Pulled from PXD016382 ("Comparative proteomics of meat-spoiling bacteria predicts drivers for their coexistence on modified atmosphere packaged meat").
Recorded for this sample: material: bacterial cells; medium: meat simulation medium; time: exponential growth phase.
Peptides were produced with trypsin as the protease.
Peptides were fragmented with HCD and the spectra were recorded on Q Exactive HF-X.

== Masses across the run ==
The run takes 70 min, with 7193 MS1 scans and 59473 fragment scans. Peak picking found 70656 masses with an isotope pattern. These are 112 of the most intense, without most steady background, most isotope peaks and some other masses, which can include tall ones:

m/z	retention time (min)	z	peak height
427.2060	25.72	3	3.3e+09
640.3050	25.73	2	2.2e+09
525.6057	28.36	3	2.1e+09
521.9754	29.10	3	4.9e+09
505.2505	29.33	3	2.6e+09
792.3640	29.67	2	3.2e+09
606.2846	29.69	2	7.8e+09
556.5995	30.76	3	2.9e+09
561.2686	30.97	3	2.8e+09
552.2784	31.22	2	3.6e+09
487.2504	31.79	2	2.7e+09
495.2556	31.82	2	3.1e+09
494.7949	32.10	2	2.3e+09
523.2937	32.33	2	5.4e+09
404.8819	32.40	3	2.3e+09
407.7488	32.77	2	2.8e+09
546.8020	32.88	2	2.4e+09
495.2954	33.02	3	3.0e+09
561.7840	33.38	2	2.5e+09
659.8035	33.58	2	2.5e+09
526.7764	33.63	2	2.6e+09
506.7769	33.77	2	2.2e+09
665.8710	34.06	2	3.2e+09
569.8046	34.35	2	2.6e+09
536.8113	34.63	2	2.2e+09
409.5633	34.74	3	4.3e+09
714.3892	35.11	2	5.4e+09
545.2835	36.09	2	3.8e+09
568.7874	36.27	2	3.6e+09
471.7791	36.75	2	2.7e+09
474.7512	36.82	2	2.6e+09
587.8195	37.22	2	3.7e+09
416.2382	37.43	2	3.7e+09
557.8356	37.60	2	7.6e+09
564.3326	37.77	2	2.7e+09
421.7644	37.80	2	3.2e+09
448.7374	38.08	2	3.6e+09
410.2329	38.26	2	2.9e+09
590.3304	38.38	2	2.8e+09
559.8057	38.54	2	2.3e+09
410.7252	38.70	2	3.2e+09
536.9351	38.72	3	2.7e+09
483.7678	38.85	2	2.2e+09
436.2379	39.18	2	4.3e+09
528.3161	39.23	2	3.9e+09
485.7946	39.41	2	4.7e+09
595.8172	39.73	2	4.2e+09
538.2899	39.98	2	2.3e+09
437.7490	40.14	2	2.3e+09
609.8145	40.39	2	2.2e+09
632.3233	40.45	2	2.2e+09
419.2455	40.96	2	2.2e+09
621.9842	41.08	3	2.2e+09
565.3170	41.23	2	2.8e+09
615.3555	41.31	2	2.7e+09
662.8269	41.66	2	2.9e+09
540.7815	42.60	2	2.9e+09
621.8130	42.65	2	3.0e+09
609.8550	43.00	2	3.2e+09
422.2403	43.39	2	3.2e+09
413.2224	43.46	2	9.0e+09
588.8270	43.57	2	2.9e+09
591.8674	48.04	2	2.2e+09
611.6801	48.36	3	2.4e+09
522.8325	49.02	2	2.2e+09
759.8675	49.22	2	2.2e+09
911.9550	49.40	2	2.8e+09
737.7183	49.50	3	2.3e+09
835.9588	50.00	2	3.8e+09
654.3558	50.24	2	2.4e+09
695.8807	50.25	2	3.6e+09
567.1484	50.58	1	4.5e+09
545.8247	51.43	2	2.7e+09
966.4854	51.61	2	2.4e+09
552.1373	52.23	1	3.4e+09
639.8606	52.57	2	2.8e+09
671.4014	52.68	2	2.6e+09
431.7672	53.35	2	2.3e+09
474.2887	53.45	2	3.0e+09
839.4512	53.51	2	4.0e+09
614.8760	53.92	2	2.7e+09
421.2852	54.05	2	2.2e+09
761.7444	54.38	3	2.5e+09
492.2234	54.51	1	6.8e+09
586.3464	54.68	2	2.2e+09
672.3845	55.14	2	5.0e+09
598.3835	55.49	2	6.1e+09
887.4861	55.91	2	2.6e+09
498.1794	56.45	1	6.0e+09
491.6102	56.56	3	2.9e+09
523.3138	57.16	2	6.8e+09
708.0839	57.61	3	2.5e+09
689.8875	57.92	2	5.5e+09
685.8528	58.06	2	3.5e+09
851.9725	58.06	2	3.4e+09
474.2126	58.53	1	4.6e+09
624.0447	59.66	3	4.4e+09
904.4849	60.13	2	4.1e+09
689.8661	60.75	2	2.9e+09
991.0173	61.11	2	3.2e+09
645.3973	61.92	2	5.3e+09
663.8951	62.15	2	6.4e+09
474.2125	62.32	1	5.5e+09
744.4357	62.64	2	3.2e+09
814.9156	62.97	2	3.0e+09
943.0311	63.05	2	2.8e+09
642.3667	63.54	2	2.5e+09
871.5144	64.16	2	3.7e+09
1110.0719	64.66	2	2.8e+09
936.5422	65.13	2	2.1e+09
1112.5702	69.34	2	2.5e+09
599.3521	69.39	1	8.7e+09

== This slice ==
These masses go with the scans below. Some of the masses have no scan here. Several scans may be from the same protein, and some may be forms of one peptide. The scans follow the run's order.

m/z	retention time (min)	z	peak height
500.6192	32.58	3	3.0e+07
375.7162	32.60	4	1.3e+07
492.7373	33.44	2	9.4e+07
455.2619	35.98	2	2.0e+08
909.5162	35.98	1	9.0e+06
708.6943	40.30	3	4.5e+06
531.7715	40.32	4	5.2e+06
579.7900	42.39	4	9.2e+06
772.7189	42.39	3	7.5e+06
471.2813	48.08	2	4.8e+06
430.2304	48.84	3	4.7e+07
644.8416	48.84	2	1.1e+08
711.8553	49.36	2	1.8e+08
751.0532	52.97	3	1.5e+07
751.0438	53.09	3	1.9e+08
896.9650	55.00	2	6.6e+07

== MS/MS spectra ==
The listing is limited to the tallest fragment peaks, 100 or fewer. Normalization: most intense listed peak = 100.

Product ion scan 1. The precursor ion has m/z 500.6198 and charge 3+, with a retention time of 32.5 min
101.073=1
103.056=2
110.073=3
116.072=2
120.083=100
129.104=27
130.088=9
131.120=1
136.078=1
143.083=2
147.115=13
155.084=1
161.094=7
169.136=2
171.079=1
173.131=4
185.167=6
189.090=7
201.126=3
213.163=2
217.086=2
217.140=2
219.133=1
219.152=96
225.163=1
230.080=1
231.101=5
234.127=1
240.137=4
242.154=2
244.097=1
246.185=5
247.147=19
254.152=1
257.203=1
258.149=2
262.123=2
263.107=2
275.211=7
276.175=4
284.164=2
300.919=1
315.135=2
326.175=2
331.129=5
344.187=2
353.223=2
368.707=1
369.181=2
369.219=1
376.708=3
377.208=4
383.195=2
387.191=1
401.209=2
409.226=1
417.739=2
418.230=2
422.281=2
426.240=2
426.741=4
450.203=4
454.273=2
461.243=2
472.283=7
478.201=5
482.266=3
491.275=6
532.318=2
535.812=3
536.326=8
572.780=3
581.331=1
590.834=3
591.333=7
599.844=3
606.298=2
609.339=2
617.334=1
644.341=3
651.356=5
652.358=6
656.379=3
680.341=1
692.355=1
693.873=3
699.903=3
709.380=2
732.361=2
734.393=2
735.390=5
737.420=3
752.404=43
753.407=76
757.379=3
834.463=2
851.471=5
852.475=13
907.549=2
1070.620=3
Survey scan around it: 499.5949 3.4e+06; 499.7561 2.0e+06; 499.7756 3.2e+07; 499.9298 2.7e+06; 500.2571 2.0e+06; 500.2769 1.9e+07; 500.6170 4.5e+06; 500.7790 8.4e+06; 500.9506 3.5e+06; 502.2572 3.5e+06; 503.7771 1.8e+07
Ranking:
* TSIQYGLKHPEVK (probable)
From: UTP--glucose-1-phosphate uridylyltransferase (galU, A0A2R7ZYQ2)
Marked peaks:
  101.073 immonium Q
  110.073 immonium H
  129.104 y1-H2O+
  130.088 y1-NH3+
  136.078 immonium Y
  147.115 y1+
  161.094 a2+
  171.079 b2-H2O+
  189.090 b2+
  246.185 y2+
  284.164 b3-H2O+
  369.219 y6++
  454.273 y8++
  472.283 y4+
  535.812 y9++
  590.834 y10-H2O++
  591.333 y5-H2O+
  599.844 y10++
  609.339 y5+
  656.379 y11++
  699.903 y12++
  907.549 y8+
  1070.620 y9+
Another precursor seems to contribute: FVTDNFKK (2+), giving b2+ 247.147, y2+ 275.211, y3+ 422.281, y4+ 536.326, y5+ 651.356, y6+ 752.404, y7+ 851.471

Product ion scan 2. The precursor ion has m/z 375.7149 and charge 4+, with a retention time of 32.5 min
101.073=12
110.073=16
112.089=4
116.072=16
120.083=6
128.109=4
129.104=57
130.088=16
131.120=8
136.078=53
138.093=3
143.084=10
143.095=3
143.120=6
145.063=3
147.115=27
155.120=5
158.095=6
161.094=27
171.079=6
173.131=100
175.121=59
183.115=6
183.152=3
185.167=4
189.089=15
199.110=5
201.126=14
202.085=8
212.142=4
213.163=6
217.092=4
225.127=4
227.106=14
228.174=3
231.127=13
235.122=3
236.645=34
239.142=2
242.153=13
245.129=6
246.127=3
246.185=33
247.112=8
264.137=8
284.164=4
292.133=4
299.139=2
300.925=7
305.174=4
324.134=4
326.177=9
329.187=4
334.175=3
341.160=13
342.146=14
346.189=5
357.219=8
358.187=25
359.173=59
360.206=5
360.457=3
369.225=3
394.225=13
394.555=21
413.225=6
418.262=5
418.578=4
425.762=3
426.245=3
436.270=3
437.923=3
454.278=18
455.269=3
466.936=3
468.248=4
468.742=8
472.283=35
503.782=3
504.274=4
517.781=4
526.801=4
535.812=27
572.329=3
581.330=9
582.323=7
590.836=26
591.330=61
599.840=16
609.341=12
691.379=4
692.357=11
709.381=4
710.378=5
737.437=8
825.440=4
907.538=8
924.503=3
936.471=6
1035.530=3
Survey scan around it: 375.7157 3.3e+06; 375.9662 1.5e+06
Same neutral mass as scan 1, in a different charge state and at about the same time. Recurring here: that scan's y2+, y4+, y5+, y6++, y8+, y8++, y9++ and y10++.
Ranking:
* TSIQYGLKHPEVK (secure)
From: UTP--glucose-1-phosphate uridylyltransferase (galU, A0A2R7ZYQ2)
Marked peaks:
  101.073 immonium Q
  110.073 immonium H
  129.104 y1-H2O+
  130.088 y1-NH3+
  136.078 immonium Y
  147.115 y1+
  161.094 a2+
  171.079 b2-H2O+
  189.089 b2+
  228.174 y2-H2O+
  236.645 y4++
  246.185 y2+
  284.164 b3-H2O+
  305.174 y5++
  326.177 int. PEV
  329.187 int. SIQ
  357.219 y3-H2O+
  369.225 y6++
  425.762 y7++
  436.270 int. GLKH
  437.923 y11+++
  454.278 y8++
  466.936 y12+++
  472.283 y4+
  526.801 y9-H2O++
  535.812 y9++
  590.836 y10-H2O++
  591.330 y5-H2O+
  599.840 y10++
  609.341 y5+
  691.379 y12-NH3++
  737.437 y6+
  907.538 y8+

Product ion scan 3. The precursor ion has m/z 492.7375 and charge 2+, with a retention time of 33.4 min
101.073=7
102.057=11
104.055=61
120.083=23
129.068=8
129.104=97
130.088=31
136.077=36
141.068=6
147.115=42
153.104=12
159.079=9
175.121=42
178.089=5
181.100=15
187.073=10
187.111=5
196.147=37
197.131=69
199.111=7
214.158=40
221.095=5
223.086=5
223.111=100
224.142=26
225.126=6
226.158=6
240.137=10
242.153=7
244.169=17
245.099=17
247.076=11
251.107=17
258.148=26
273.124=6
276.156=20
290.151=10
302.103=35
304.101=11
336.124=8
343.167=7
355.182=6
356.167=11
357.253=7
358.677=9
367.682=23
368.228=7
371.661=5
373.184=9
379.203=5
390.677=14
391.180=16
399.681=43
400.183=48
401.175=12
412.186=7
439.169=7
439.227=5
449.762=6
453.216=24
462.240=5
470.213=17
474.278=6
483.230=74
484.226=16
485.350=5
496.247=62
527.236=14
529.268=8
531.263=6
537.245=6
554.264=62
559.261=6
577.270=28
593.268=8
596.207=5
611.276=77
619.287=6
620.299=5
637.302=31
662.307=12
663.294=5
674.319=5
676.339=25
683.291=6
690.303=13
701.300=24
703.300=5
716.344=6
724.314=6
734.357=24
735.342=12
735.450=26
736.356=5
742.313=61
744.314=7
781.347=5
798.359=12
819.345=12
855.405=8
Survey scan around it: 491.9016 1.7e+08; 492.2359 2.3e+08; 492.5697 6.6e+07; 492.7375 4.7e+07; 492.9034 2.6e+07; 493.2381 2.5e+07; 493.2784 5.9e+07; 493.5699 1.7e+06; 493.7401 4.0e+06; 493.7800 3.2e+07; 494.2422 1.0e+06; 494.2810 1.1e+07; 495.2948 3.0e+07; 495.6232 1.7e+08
Ranking:
* QLMDGYEK isolated at M+1 (secure)
From: UTP--glucose-1-phosphate uridylyltransferase (galU, A0A2R7ZYQ2)
Marked peaks:
  101.073 a1+
  102.057 immonium E
  104.055 immonium M
  129.104 y1-H2O+
  130.088 y1-NH3+
  136.077 immonium Y
  147.115 y1+
  214.158 a2+
  224.142 b2-H2O+
  225.126 b2-NH3+
  242.153 b2+
  258.148 y2-H2O+
  276.156 y2+
  304.101 int. MDG
  336.124 int. DGY
  355.182 b3-H2O+
  356.167 b3-NH3+
  371.661 y6++
  439.227 y3+
  470.213 b4-H2O+
  483.230 parent-H2O++
  496.247 y4+
  527.236 b5-H2O+
  593.268 y5-H2O+
  611.276 y5+
  690.303 b6-H2O+
  724.314 y6-H2O+
  742.313 y6+
  819.345 b7-H2O+
  855.405 y7+

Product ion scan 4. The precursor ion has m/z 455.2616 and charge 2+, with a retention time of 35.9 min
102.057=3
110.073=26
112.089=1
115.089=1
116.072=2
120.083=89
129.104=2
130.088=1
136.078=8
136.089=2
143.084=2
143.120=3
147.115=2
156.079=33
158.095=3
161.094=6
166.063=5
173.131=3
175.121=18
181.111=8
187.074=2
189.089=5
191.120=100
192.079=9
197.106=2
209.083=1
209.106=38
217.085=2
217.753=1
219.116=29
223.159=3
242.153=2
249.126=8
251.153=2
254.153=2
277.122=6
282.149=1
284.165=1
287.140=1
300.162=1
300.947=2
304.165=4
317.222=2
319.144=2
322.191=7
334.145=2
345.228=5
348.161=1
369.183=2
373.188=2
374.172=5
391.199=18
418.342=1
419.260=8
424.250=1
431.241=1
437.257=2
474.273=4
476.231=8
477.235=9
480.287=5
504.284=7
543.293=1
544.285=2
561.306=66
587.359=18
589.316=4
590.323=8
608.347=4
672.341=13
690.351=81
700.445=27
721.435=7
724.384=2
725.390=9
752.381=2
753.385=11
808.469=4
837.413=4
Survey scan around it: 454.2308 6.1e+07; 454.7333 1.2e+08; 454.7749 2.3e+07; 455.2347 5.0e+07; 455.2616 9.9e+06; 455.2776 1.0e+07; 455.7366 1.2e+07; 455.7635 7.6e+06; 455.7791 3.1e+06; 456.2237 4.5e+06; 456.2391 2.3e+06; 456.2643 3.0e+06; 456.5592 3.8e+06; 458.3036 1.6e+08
Relative to scan 2, this peptide measures about 590.32 Da lighter. The peaks in common include scan 2's b2+ and y1+. Shifted by that mass: scan 2's y8+ to 317.222 (y3+ here).
Ranking:
* TSIQYGLK (probable)
From: UTP--glucose-1-phosphate uridylyltransferase (galU, A0A2R7ZYQ2)
Marked peaks:
  129.104 y1-H2O+
  130.088 y1-NH3+
  136.078 immonium Y
  147.115 y1+
  161.094 a2+
  189.089 b2+
  284.165 b3-H2O+
  317.222 y3+
  480.287 y4+
  608.347 y5+
  721.435 y6+
  808.469 y7+
Another precursor seems to contribute: AFEGLSER (2+), giving y1+ 175.121, b2+ 219.116, y2+ 304.165, b3+ 348.161, y3+ 391.199, y4+ 504.284, y5+ 561.306, y6+ 690.351

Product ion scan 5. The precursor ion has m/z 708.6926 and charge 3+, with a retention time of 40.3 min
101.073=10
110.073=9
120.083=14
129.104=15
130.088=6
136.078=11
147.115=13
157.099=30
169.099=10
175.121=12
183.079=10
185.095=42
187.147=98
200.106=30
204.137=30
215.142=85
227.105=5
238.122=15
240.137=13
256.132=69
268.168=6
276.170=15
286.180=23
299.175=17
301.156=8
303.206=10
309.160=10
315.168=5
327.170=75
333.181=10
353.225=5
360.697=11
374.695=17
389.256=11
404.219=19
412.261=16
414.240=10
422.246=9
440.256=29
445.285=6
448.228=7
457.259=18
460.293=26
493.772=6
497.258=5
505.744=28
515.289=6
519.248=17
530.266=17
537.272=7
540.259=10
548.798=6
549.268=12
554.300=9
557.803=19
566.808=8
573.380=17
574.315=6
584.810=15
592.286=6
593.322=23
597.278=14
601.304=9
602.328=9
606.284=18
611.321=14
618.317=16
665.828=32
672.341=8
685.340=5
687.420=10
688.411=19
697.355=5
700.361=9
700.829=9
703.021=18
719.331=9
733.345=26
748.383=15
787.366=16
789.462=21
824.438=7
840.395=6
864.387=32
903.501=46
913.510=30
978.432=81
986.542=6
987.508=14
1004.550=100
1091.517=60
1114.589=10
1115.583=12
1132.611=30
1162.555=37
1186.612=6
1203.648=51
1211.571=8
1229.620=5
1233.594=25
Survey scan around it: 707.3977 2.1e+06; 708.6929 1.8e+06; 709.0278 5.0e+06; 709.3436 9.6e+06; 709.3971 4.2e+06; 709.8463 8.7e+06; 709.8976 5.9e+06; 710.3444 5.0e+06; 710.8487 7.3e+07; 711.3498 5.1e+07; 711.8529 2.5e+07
Ranking:
* RPIEDHFDSNPELEANLK (secure)
From: UTP--glucose-1-phosphate uridylyltransferase (galU, A0A2R7ZYQ2)
Marked peaks:
  110.073 immonium H
  120.083 immonium F
  129.104 y1-H2O+
  130.088 y1-NH3+
  147.115 y1+
  175.121 b3-H2O++
  240.137 b4-NH3++
  374.695 b6++
  445.285 y4+
  448.228 b7++
  457.259 y8++
  505.744 b8++
  540.259 b9-H2O++
  548.798 y10-H2O++
  557.803 y10++
  597.278 b10-H2O++
  606.284 b10++
  611.321 b5+
  703.021 parent-NH3+++
  719.331 b12++
  748.383 b6+
  840.395 b14++
  913.510 y8+
  1114.589 y10+
  1115.583 y10+ isotope
  1229.620 y11+
Another precursor seems to contribute: SPAALNMDVDAEGK (2+), giving b2+ 185.095, y2+ 204.137, b3+ 256.132, b4+ 327.170, y3+ 333.181, y4+ 404.219, b5+ 440.256, y5+ 519.248, b6+ 554.300, y6+ 618.317, b7+ 685.340, y7+ 733.345, y8+ 864.387, y9+ 978.432, y10+ 1091.517, y11+ 1162.555, y12+ 1233.594

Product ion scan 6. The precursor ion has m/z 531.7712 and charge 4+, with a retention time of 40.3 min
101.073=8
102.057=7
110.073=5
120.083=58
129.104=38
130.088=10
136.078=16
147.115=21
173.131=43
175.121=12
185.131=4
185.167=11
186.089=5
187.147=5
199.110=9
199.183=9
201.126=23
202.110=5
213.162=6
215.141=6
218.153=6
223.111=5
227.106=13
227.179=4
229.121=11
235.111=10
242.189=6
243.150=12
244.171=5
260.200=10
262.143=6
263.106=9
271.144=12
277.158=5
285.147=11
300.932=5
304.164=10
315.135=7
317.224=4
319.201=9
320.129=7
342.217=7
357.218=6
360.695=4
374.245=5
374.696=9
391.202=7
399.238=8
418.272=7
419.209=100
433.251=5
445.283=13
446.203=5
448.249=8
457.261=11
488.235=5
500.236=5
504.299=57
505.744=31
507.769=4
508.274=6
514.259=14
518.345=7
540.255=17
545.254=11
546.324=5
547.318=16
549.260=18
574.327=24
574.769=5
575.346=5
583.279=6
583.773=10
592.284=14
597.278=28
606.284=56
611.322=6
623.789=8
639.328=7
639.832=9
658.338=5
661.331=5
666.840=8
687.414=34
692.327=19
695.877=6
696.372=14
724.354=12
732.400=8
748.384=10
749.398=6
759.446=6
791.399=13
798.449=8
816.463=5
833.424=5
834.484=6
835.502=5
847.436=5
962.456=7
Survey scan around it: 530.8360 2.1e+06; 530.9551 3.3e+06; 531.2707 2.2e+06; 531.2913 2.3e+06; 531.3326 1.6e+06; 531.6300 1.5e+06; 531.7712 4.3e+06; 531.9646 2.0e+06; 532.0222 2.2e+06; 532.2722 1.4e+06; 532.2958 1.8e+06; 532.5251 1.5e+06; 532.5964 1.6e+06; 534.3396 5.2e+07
The same neutral mass as scan 5, at another charge and at about the same time. Shared peaks include scan 5's b5+, b6+, b6++, b8++, b10++, y1+, y4+ and y8++.
Ranking:
* RPIEDHFDSNPELEANLK (secure)
From: UTP--glucose-1-phosphate uridylyltransferase (galU, A0A2R7ZYQ2)
Marked peaks:
  102.057 immonium E
  110.073 immonium H
  120.083 immonium F
  129.104 y1-H2O+
  130.088 y1-NH3+
  147.115 y1+
  175.121 b3-H2O++
  260.200 y2+
  315.135 int. EAN
  357.218 y3-NH3+
  374.245 y3+
  374.696 b6++
  445.283 y4+
  448.249 y8-H2O++
  457.261 y8++
  505.744 b8++
  540.255 b9-H2O++
  549.260 b9++
  574.327 y5+
  592.284 int. PIEDH
  597.278 b10-H2O++
  606.284 b10++
  611.322 b5+
  687.414 y6+
  748.384 b6+
  798.449 y7-H2O+
  816.463 y7+
Another precursor seems to contribute: LKYLIDDGQEVTAK (3+), giving y2+ 218.153, b2+ 242.189, y3+ 319.201, y4+ 418.272, b4+ 518.345, y5+ 547.318, y7+ 732.400, y9+ 962.456

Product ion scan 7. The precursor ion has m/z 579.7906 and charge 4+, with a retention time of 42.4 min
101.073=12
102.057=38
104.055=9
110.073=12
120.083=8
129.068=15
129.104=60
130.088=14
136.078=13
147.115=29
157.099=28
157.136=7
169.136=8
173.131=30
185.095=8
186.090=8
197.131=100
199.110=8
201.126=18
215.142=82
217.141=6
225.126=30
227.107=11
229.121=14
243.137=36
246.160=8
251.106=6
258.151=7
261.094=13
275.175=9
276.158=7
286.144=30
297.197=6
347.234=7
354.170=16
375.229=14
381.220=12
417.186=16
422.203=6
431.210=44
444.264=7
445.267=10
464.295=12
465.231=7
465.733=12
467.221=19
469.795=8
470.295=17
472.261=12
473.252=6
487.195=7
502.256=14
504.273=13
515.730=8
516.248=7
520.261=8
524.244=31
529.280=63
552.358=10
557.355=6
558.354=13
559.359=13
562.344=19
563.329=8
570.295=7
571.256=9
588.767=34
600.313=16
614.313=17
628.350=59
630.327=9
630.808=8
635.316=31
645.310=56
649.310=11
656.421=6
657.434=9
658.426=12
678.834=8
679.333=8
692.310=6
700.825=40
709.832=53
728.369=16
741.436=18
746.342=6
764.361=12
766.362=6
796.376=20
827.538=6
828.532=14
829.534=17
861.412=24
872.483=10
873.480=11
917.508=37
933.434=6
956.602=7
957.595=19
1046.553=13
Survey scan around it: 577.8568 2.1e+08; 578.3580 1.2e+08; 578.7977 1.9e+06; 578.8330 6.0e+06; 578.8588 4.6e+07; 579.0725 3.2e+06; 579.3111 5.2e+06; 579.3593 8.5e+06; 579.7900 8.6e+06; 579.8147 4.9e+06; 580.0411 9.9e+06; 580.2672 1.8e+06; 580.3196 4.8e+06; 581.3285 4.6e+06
Ranking:
* VPHEDTSKYGIIDPEMEVEK (probable)
From: UTP--glucose-1-phosphate uridylyltransferase (galU, A0A2R7ZYQ2)
Marked peaks:
  102.057 immonium E
  104.055 immonium M
  110.073 immonium H
  129.104 y1-H2O+
  130.088 y1-NH3+
  136.078 immonium Y
  147.115 y1+
  169.136 a2+
  197.131 b2+
  258.151 y2-H2O+
  276.158 y2+
  375.229 y3+
  422.203 y7-H2O++
  431.210 y7++
  487.195 int. PEME
  504.273 y4+
  614.313 b11++
  630.327 y11++
  635.316 y5+
  728.369 b13++
  746.342 y6-H2O+
  764.361 y6+
  861.412 y7+
Another precursor seems to contribute: GVEMIVGPEAR (2+), giving b2+ 157.099, y2+ 246.160, b3+ 286.144, b4+ 417.186, y4+ 472.261, y5+ 529.280, y6+ 628.350, y7+ 741.436, y8+ 872.483

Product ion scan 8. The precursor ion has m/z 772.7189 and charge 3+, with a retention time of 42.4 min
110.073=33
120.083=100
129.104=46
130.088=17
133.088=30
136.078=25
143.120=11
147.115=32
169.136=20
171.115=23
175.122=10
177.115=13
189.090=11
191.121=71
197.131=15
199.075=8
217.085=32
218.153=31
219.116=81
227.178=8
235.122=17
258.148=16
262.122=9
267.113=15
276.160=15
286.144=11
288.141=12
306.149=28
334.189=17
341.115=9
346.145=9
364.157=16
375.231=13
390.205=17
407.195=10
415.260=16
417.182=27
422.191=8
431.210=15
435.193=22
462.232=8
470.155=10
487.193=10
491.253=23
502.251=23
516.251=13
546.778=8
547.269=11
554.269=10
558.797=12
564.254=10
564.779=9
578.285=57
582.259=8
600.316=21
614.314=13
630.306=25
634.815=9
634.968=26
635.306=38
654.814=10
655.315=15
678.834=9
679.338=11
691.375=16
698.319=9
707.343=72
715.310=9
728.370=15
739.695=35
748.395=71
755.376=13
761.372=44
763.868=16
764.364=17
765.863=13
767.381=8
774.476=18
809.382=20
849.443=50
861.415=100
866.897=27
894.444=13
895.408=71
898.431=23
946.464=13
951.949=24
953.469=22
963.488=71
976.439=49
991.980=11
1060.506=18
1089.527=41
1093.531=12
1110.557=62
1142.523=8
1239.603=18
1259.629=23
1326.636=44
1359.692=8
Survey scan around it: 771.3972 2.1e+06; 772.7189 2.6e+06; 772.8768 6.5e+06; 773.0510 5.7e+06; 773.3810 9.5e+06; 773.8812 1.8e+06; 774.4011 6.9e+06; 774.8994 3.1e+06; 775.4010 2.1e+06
The same neutral mass as scan 7, at another charge and at about the same time. Recurring here: that scan's b13++, y1+, y2+, y3+, y5+, y6+, y7+ and y7++.
Ranking:
* VPHEDTSKYGIIDPEMEVEK (secure)
From: UTP--glucose-1-phosphate uridylyltransferase (galU, A0A2R7ZYQ2)
Marked peaks:
  110.073 immonium H
  129.104 y1-H2O+
  130.088 y1-NH3+
  136.078 immonium Y
  147.115 y1+
  169.136 a2+
  197.131 b2+
  258.148 y2-H2O+
  276.160 y2+
  334.189 b3+
  375.231 y3+
  431.210 y7++
  487.193 int. PEME
  614.314 b11++
  635.306 y5+
  707.343 y18+++
  715.310 int. PEMEVE
  728.370 b13++
  739.695 y19+++
  764.364 y6+
  767.381 y13-NH3++
  861.415 y7+
  894.444 b8+
  898.431 b16-NH3++
  976.439 y8+
  991.980 y17++
  1060.506 y18++
  1089.527 y9+
  1259.629 y11+

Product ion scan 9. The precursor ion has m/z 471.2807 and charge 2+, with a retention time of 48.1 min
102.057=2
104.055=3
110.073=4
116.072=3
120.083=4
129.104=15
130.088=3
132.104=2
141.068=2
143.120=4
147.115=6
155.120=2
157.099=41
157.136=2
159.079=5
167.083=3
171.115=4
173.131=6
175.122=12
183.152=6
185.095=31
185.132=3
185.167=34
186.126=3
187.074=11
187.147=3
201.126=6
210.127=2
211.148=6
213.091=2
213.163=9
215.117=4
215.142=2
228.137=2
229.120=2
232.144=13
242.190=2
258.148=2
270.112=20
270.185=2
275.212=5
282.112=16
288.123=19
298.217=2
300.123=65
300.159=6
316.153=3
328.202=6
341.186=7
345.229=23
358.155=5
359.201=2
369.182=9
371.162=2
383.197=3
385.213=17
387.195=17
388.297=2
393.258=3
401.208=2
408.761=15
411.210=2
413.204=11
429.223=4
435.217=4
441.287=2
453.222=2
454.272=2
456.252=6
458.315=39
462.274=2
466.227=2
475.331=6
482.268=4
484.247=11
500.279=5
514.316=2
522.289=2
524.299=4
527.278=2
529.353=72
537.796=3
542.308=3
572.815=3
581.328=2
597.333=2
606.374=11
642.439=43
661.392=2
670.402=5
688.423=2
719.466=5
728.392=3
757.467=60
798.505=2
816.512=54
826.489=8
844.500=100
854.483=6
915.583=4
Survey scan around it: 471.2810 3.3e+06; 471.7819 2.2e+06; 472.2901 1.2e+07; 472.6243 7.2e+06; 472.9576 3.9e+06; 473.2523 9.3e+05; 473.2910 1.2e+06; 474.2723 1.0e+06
Ranking:
* PSDLAIIGR (secure)
From: UTP--glucose-1-phosphate uridylyltransferase (galU, A0A2R7ZYQ2)
Marked peaks:
  143.120 int. IG-CO
  157.099 a2+
  157.136 int. LA-CO
  167.083 b2-H2O+
  171.115 int. IG
  175.122 y1+
  185.095 b2+
  185.132 int. LA
  201.126 int. DL-CO
  215.117 y2-NH3+
  229.120 int. DL
  232.144 y2+
  282.112 b3-H2O+
  298.217 int. LAI
  300.123 b3+
  300.159 int. DLA
  316.153 int. SDL
  328.202 y3-NH3+
  345.229 y3+
  385.213 a4+
  387.195 int. SDLA
  413.204 b4+
  441.287 y4-NH3+
  456.252 a5+
  458.315 y4+
  462.274 parent-H2O++
  484.247 b5+
  529.353 y5+
  597.333 b6+
  642.439 y6+
  757.467 y7+
  826.489 y8-H2O+
  844.500 y8+

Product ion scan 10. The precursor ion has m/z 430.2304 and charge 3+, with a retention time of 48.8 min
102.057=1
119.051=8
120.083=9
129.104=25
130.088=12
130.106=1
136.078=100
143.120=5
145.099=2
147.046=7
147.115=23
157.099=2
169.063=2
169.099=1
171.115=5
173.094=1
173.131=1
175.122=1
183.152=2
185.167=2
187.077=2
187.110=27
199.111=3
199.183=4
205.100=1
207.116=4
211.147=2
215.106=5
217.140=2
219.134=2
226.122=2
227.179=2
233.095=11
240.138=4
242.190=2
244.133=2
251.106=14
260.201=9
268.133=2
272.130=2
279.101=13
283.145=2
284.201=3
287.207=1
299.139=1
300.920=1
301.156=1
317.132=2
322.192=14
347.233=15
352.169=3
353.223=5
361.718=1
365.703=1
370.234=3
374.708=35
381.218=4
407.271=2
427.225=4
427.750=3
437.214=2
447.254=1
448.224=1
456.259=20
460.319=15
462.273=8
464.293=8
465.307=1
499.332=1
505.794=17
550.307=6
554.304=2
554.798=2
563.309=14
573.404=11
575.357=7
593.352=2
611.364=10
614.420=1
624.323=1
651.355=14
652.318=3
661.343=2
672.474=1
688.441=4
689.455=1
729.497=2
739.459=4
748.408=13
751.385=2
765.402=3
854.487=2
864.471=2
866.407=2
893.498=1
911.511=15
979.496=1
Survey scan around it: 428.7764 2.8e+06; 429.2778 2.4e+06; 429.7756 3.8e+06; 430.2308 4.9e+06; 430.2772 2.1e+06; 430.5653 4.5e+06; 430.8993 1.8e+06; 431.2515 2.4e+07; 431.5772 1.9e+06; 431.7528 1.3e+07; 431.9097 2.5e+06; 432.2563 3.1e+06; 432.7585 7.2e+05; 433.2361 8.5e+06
Ranking:
* YDVGDKFGFLK (secure)
From: UTP--glucose-1-phosphate uridylyltransferase (galU, A0A2R7ZYQ2)
Marked peaks:
  120.083 immonium F
  129.104 y1-H2O+
  130.088 y1-NH3+
  130.106 y1-H2O+ isotope
  136.078 immonium Y
  147.115 y1+
  157.099 int. VG
  187.110 int. DV-CO
  205.100 int. FG
  215.106 int. DV
  242.190 y2-H2O+
  244.133 int. DK
  251.106 a2+
  260.201 y2+
  272.130 int. DVG
  279.101 b2+
  301.156 int. GDK
  352.169 int. FGF
  361.718 y6-NH3++
  370.234 y6++
  407.271 y3+
  427.750 y7++
  447.254 y8-H2O++
  448.224 int. GDKF
  456.259 y8++
  464.293 y4+
  505.794 y9++
  554.304 y10-H2O++
  554.798 y10-NH3++
  563.309 y10++
  611.364 y5+
  739.459 y6+
  854.487 y7+
  893.498 y8-H2O+
  911.511 y8+

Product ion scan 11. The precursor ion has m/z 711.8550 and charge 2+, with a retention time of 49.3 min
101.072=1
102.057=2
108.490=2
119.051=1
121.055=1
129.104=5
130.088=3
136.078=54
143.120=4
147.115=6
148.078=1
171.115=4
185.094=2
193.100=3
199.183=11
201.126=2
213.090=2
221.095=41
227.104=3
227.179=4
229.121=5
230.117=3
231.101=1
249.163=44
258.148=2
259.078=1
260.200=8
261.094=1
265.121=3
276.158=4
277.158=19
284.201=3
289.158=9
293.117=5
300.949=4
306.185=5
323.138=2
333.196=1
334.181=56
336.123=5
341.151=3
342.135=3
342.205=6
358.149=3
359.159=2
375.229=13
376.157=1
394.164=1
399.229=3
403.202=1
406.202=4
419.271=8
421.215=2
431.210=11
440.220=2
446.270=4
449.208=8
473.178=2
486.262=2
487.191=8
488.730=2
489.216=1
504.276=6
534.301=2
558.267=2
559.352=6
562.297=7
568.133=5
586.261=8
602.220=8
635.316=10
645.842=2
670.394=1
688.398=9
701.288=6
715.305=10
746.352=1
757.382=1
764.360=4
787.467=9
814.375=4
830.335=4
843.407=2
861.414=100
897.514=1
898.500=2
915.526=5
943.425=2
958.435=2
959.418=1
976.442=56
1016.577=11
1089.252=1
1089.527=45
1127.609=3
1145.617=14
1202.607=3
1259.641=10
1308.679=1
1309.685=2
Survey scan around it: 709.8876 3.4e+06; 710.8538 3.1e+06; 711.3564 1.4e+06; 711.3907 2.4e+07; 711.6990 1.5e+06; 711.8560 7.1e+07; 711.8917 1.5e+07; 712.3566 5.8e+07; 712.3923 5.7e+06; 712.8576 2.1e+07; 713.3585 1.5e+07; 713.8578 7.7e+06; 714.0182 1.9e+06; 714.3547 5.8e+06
Relative to scan 7, the neutral mass is about 893.44 Da lighter. Shared peaks include that scan's y1+, y2+, y3+, y4+, y5+, y6+, y7+ and y7++.
Ranking:
* YGIIDPEMEVEK (secure)
From: UTP--glucose-1-phosphate uridylyltransferase (galU, A0A2R7ZYQ2)
Marked peaks:
  102.057 immonium E
  129.104 y1-H2O+
  130.088 y1-NH3+
  136.078 immonium Y
  143.120 int. GI-CO
  147.115 y1+
  171.115 int. GI
  185.094 int. DP-CO
  193.100 a2+
  199.183 int. II-CO
  201.126 int. ID-CO
  213.090 int. DP
  221.095 b2+
  227.104 int. PE
  227.179 int. II
  229.121 int. ID
  258.148 y2-H2O+
  261.094 int. EM
  276.158 y2+
  284.201 int. GII
  306.185 a3+
  334.181 b3+
  342.135 int. DPE
  342.205 int. IID
  358.149 int. PEM
  375.229 y3+
  399.229 int. GIID
  431.210 y7++
  473.178 int. DPEM
  486.262 y4-H2O+
  487.191 int. PEME
  488.730 y8++
  504.276 y4+
  534.301 a5+
  562.297 b5+
  586.261 int. PEMEV
  635.316 y5+
  715.305 int. PEMEVE
  746.352 y6-H2O+
  764.360 y6+
  843.407 y7-H2O+
  861.414 y7+
  958.435 y8-H2O+
  959.418 y8-NH3+
  976.442 y8+
  1089.527 y9+
  1202.607 y10+
  1259.641 y11+
Another precursor seems to contribute: LYETQVELADLK (2+), giving y2+ 260.200, b2+ 277.158, b3+ 406.202, y4+ 446.270, y5+ 559.352, y6+ 688.398, y7+ 787.467, y8+ 915.526, y9+ 1016.577, y10+ 1145.617, y11+ 1308.679

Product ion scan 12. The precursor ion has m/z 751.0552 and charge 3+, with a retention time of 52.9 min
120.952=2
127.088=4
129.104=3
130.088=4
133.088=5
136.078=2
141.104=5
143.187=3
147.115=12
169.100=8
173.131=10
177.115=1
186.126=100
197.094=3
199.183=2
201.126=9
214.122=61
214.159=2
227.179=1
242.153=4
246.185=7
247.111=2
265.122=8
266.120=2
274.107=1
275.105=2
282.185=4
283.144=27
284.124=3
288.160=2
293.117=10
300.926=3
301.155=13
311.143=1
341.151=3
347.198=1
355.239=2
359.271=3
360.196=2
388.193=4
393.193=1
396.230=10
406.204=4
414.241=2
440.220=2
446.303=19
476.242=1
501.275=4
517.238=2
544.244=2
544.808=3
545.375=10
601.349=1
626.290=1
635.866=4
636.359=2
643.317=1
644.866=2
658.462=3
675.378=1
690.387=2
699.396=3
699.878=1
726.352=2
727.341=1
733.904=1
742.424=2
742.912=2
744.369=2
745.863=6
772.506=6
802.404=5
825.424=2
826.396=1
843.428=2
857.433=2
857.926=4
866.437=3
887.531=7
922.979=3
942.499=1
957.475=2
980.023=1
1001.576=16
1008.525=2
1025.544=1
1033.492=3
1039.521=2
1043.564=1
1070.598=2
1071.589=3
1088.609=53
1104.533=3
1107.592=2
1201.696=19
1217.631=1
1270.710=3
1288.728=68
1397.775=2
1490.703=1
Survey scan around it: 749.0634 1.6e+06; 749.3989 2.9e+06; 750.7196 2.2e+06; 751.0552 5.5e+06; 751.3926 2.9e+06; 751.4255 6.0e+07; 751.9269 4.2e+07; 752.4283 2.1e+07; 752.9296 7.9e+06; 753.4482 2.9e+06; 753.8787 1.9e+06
Ranking:
* EYIIQLGSELANEDAKEAEK isolated at M+1 (probable)
From: UTP--glucose-1-phosphate uridylyltransferase (galU, A0A2R7ZYQ2)
Marked peaks:
  129.104 y1-H2O+
  130.088 y1-NH3+
  136.078 immonium Y
  147.115 y1+
  265.122 a2+
  275.105 b2-H2O+
  293.117 b2+
  347.198 y3+
  388.193 b3-H2O+
  406.204 b3+
  476.242 y4+
  501.275 b4-H2O+
  675.378 y6+
  742.424 b6-H2O+
  745.863 y14++
  802.404 y15++
  857.433 y16-H2O++
  857.926 y16-NH3++
  866.437 y16++
  922.979 y17++
  1033.492 y9+
  1104.533 y10+
  1217.631 y11+
  1490.703 y14+

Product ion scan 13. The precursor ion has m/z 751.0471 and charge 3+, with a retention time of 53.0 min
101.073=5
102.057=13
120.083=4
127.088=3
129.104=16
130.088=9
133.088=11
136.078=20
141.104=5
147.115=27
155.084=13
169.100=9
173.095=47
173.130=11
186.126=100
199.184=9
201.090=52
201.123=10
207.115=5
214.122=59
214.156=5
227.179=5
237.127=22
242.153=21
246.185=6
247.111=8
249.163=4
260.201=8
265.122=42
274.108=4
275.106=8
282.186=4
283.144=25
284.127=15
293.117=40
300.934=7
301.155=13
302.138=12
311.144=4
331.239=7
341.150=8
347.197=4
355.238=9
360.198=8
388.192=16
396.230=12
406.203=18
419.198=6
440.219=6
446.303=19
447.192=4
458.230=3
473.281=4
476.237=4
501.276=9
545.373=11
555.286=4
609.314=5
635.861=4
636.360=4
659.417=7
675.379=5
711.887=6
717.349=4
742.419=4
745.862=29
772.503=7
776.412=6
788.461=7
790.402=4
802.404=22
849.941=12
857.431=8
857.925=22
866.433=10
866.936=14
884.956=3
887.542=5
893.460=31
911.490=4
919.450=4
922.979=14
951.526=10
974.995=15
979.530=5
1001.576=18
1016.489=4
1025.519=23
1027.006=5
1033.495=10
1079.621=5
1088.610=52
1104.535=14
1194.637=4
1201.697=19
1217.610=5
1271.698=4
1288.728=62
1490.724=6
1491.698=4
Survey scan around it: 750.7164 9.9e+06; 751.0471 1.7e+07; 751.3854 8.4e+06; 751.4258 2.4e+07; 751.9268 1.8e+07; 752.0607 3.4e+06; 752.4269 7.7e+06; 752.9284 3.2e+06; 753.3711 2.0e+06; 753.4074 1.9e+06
Ranking:
* EYIIQLGSELANEDAKEAEK isolated at M+1 (probable)
From: UTP--glucose-1-phosphate uridylyltransferase (galU, A0A2R7ZYQ2)
Marked peaks:
  101.073 immonium Q
  102.057 a1+
  129.104 y1-H2O+
  130.088 y1-NH3+
  136.078 immonium Y
  147.115 y1+
  265.122 a2+
  274.108 int. GSE
  275.106 b2-H2O+
  293.117 b2+
  347.197 y3+
  355.238 int. IIQ
  388.192 b3-H2O+
  406.203 b3+
  458.230 y4-H2O+
  476.237 y4+
  501.276 b4-H2O+
  609.314 y11++
  675.379 y6+
  717.349 y13++
  742.419 b6-H2O+
  745.862 y14++
  790.402 y7+
  802.404 y15++
  857.431 y16-H2O++
  857.925 y16-NH3++
  866.433 y16++
  866.936 y16++ isotope
  919.450 y8+
  922.979 y17++
  979.530 y18++
  1033.495 y9+
  1104.535 y10+
  1217.610 y11+
  1490.724 y14+

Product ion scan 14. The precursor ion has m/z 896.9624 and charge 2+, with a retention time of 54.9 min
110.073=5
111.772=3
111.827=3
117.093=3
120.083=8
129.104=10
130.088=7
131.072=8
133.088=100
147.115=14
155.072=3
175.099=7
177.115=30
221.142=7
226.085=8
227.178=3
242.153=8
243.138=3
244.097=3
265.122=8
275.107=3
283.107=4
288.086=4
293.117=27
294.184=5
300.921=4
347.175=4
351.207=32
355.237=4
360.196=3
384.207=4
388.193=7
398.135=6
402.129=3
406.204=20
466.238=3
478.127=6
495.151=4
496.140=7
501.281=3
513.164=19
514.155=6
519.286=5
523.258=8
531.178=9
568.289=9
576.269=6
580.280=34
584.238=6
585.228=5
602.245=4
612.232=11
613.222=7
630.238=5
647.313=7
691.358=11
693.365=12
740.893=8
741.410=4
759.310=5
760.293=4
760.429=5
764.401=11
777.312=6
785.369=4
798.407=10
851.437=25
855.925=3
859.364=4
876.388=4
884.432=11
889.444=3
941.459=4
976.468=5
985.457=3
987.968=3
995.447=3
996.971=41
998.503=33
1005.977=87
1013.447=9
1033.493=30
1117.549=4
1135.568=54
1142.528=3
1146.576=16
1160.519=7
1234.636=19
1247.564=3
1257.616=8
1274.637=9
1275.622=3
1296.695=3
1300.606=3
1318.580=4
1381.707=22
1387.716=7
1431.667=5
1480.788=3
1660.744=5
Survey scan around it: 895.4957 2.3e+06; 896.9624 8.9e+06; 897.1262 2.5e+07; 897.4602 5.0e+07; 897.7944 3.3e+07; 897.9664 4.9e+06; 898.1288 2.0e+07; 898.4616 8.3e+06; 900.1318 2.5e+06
Ranking:
* EYIIQLGSELANEDAK (secure)
From: UTP--glucose-1-phosphate uridylyltransferase (galU, A0A2R7ZYQ2)
Marked peaks:
  129.104 y1-H2O+
  130.088 y1-NH3+
  147.115 y1+
  265.122 a2+
  275.107 b2-H2O+
  293.117 b2+
  388.193 b3-H2O+
  406.204 b3+
  501.281 b4-H2O+
  519.286 b4+
  576.269 y5+
  647.313 y6+
  760.429 b6+
  889.444 y8+
  976.468 y9+
  1033.493 y10+
  1146.576 y11+
  1257.616 y12-NH3+
  1274.637 y12+
  1387.716 y13+

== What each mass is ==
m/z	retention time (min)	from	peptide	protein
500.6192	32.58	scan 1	TSIQYGLKHPEVK	galU
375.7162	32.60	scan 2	TSIQYGLKHPEVK	galU
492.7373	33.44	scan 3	QLMDGYEK isolated at M+1	galU
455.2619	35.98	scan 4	TSIQYGLK	galU
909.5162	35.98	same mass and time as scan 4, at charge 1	TSIQYGLK	galU
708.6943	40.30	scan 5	RPIEDHFDSNPELEANLK	galU
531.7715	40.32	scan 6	RPIEDHFDSNPELEANLK	galU
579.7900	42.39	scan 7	VPHEDTSKYGIIDPEMEVEK	galU
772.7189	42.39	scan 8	VPHEDTSKYGIIDPEMEVEK	galU
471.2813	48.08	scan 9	PSDLAIIGR	galU
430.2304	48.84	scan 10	YDVGDKFGFLK	galU
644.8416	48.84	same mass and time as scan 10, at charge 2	YDVGDKFGFLK	galU
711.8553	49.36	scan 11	YGIIDPEMEVEK	galU
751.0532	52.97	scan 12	EYIIQLGSELANEDAKEAEK isolated at M+1	galU
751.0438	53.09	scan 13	EYIIQLGSELANEDAKEAEK isolated at M+1	galU
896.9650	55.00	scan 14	EYIIQLGSELANEDAK	galU

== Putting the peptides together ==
- Scans 1, 2, 3, 4, 5, 6, 7, 8, 9, 10, 11, 12, 13 and 14: 10 peptides of UTP--glucose-1-phosphate uridylyltransferase (galU, A0A2R7ZYQ2). These scans cover residues 62-79, 143-150, 161-180, 198-206, 253-276 and 281-300 of its 308 residues.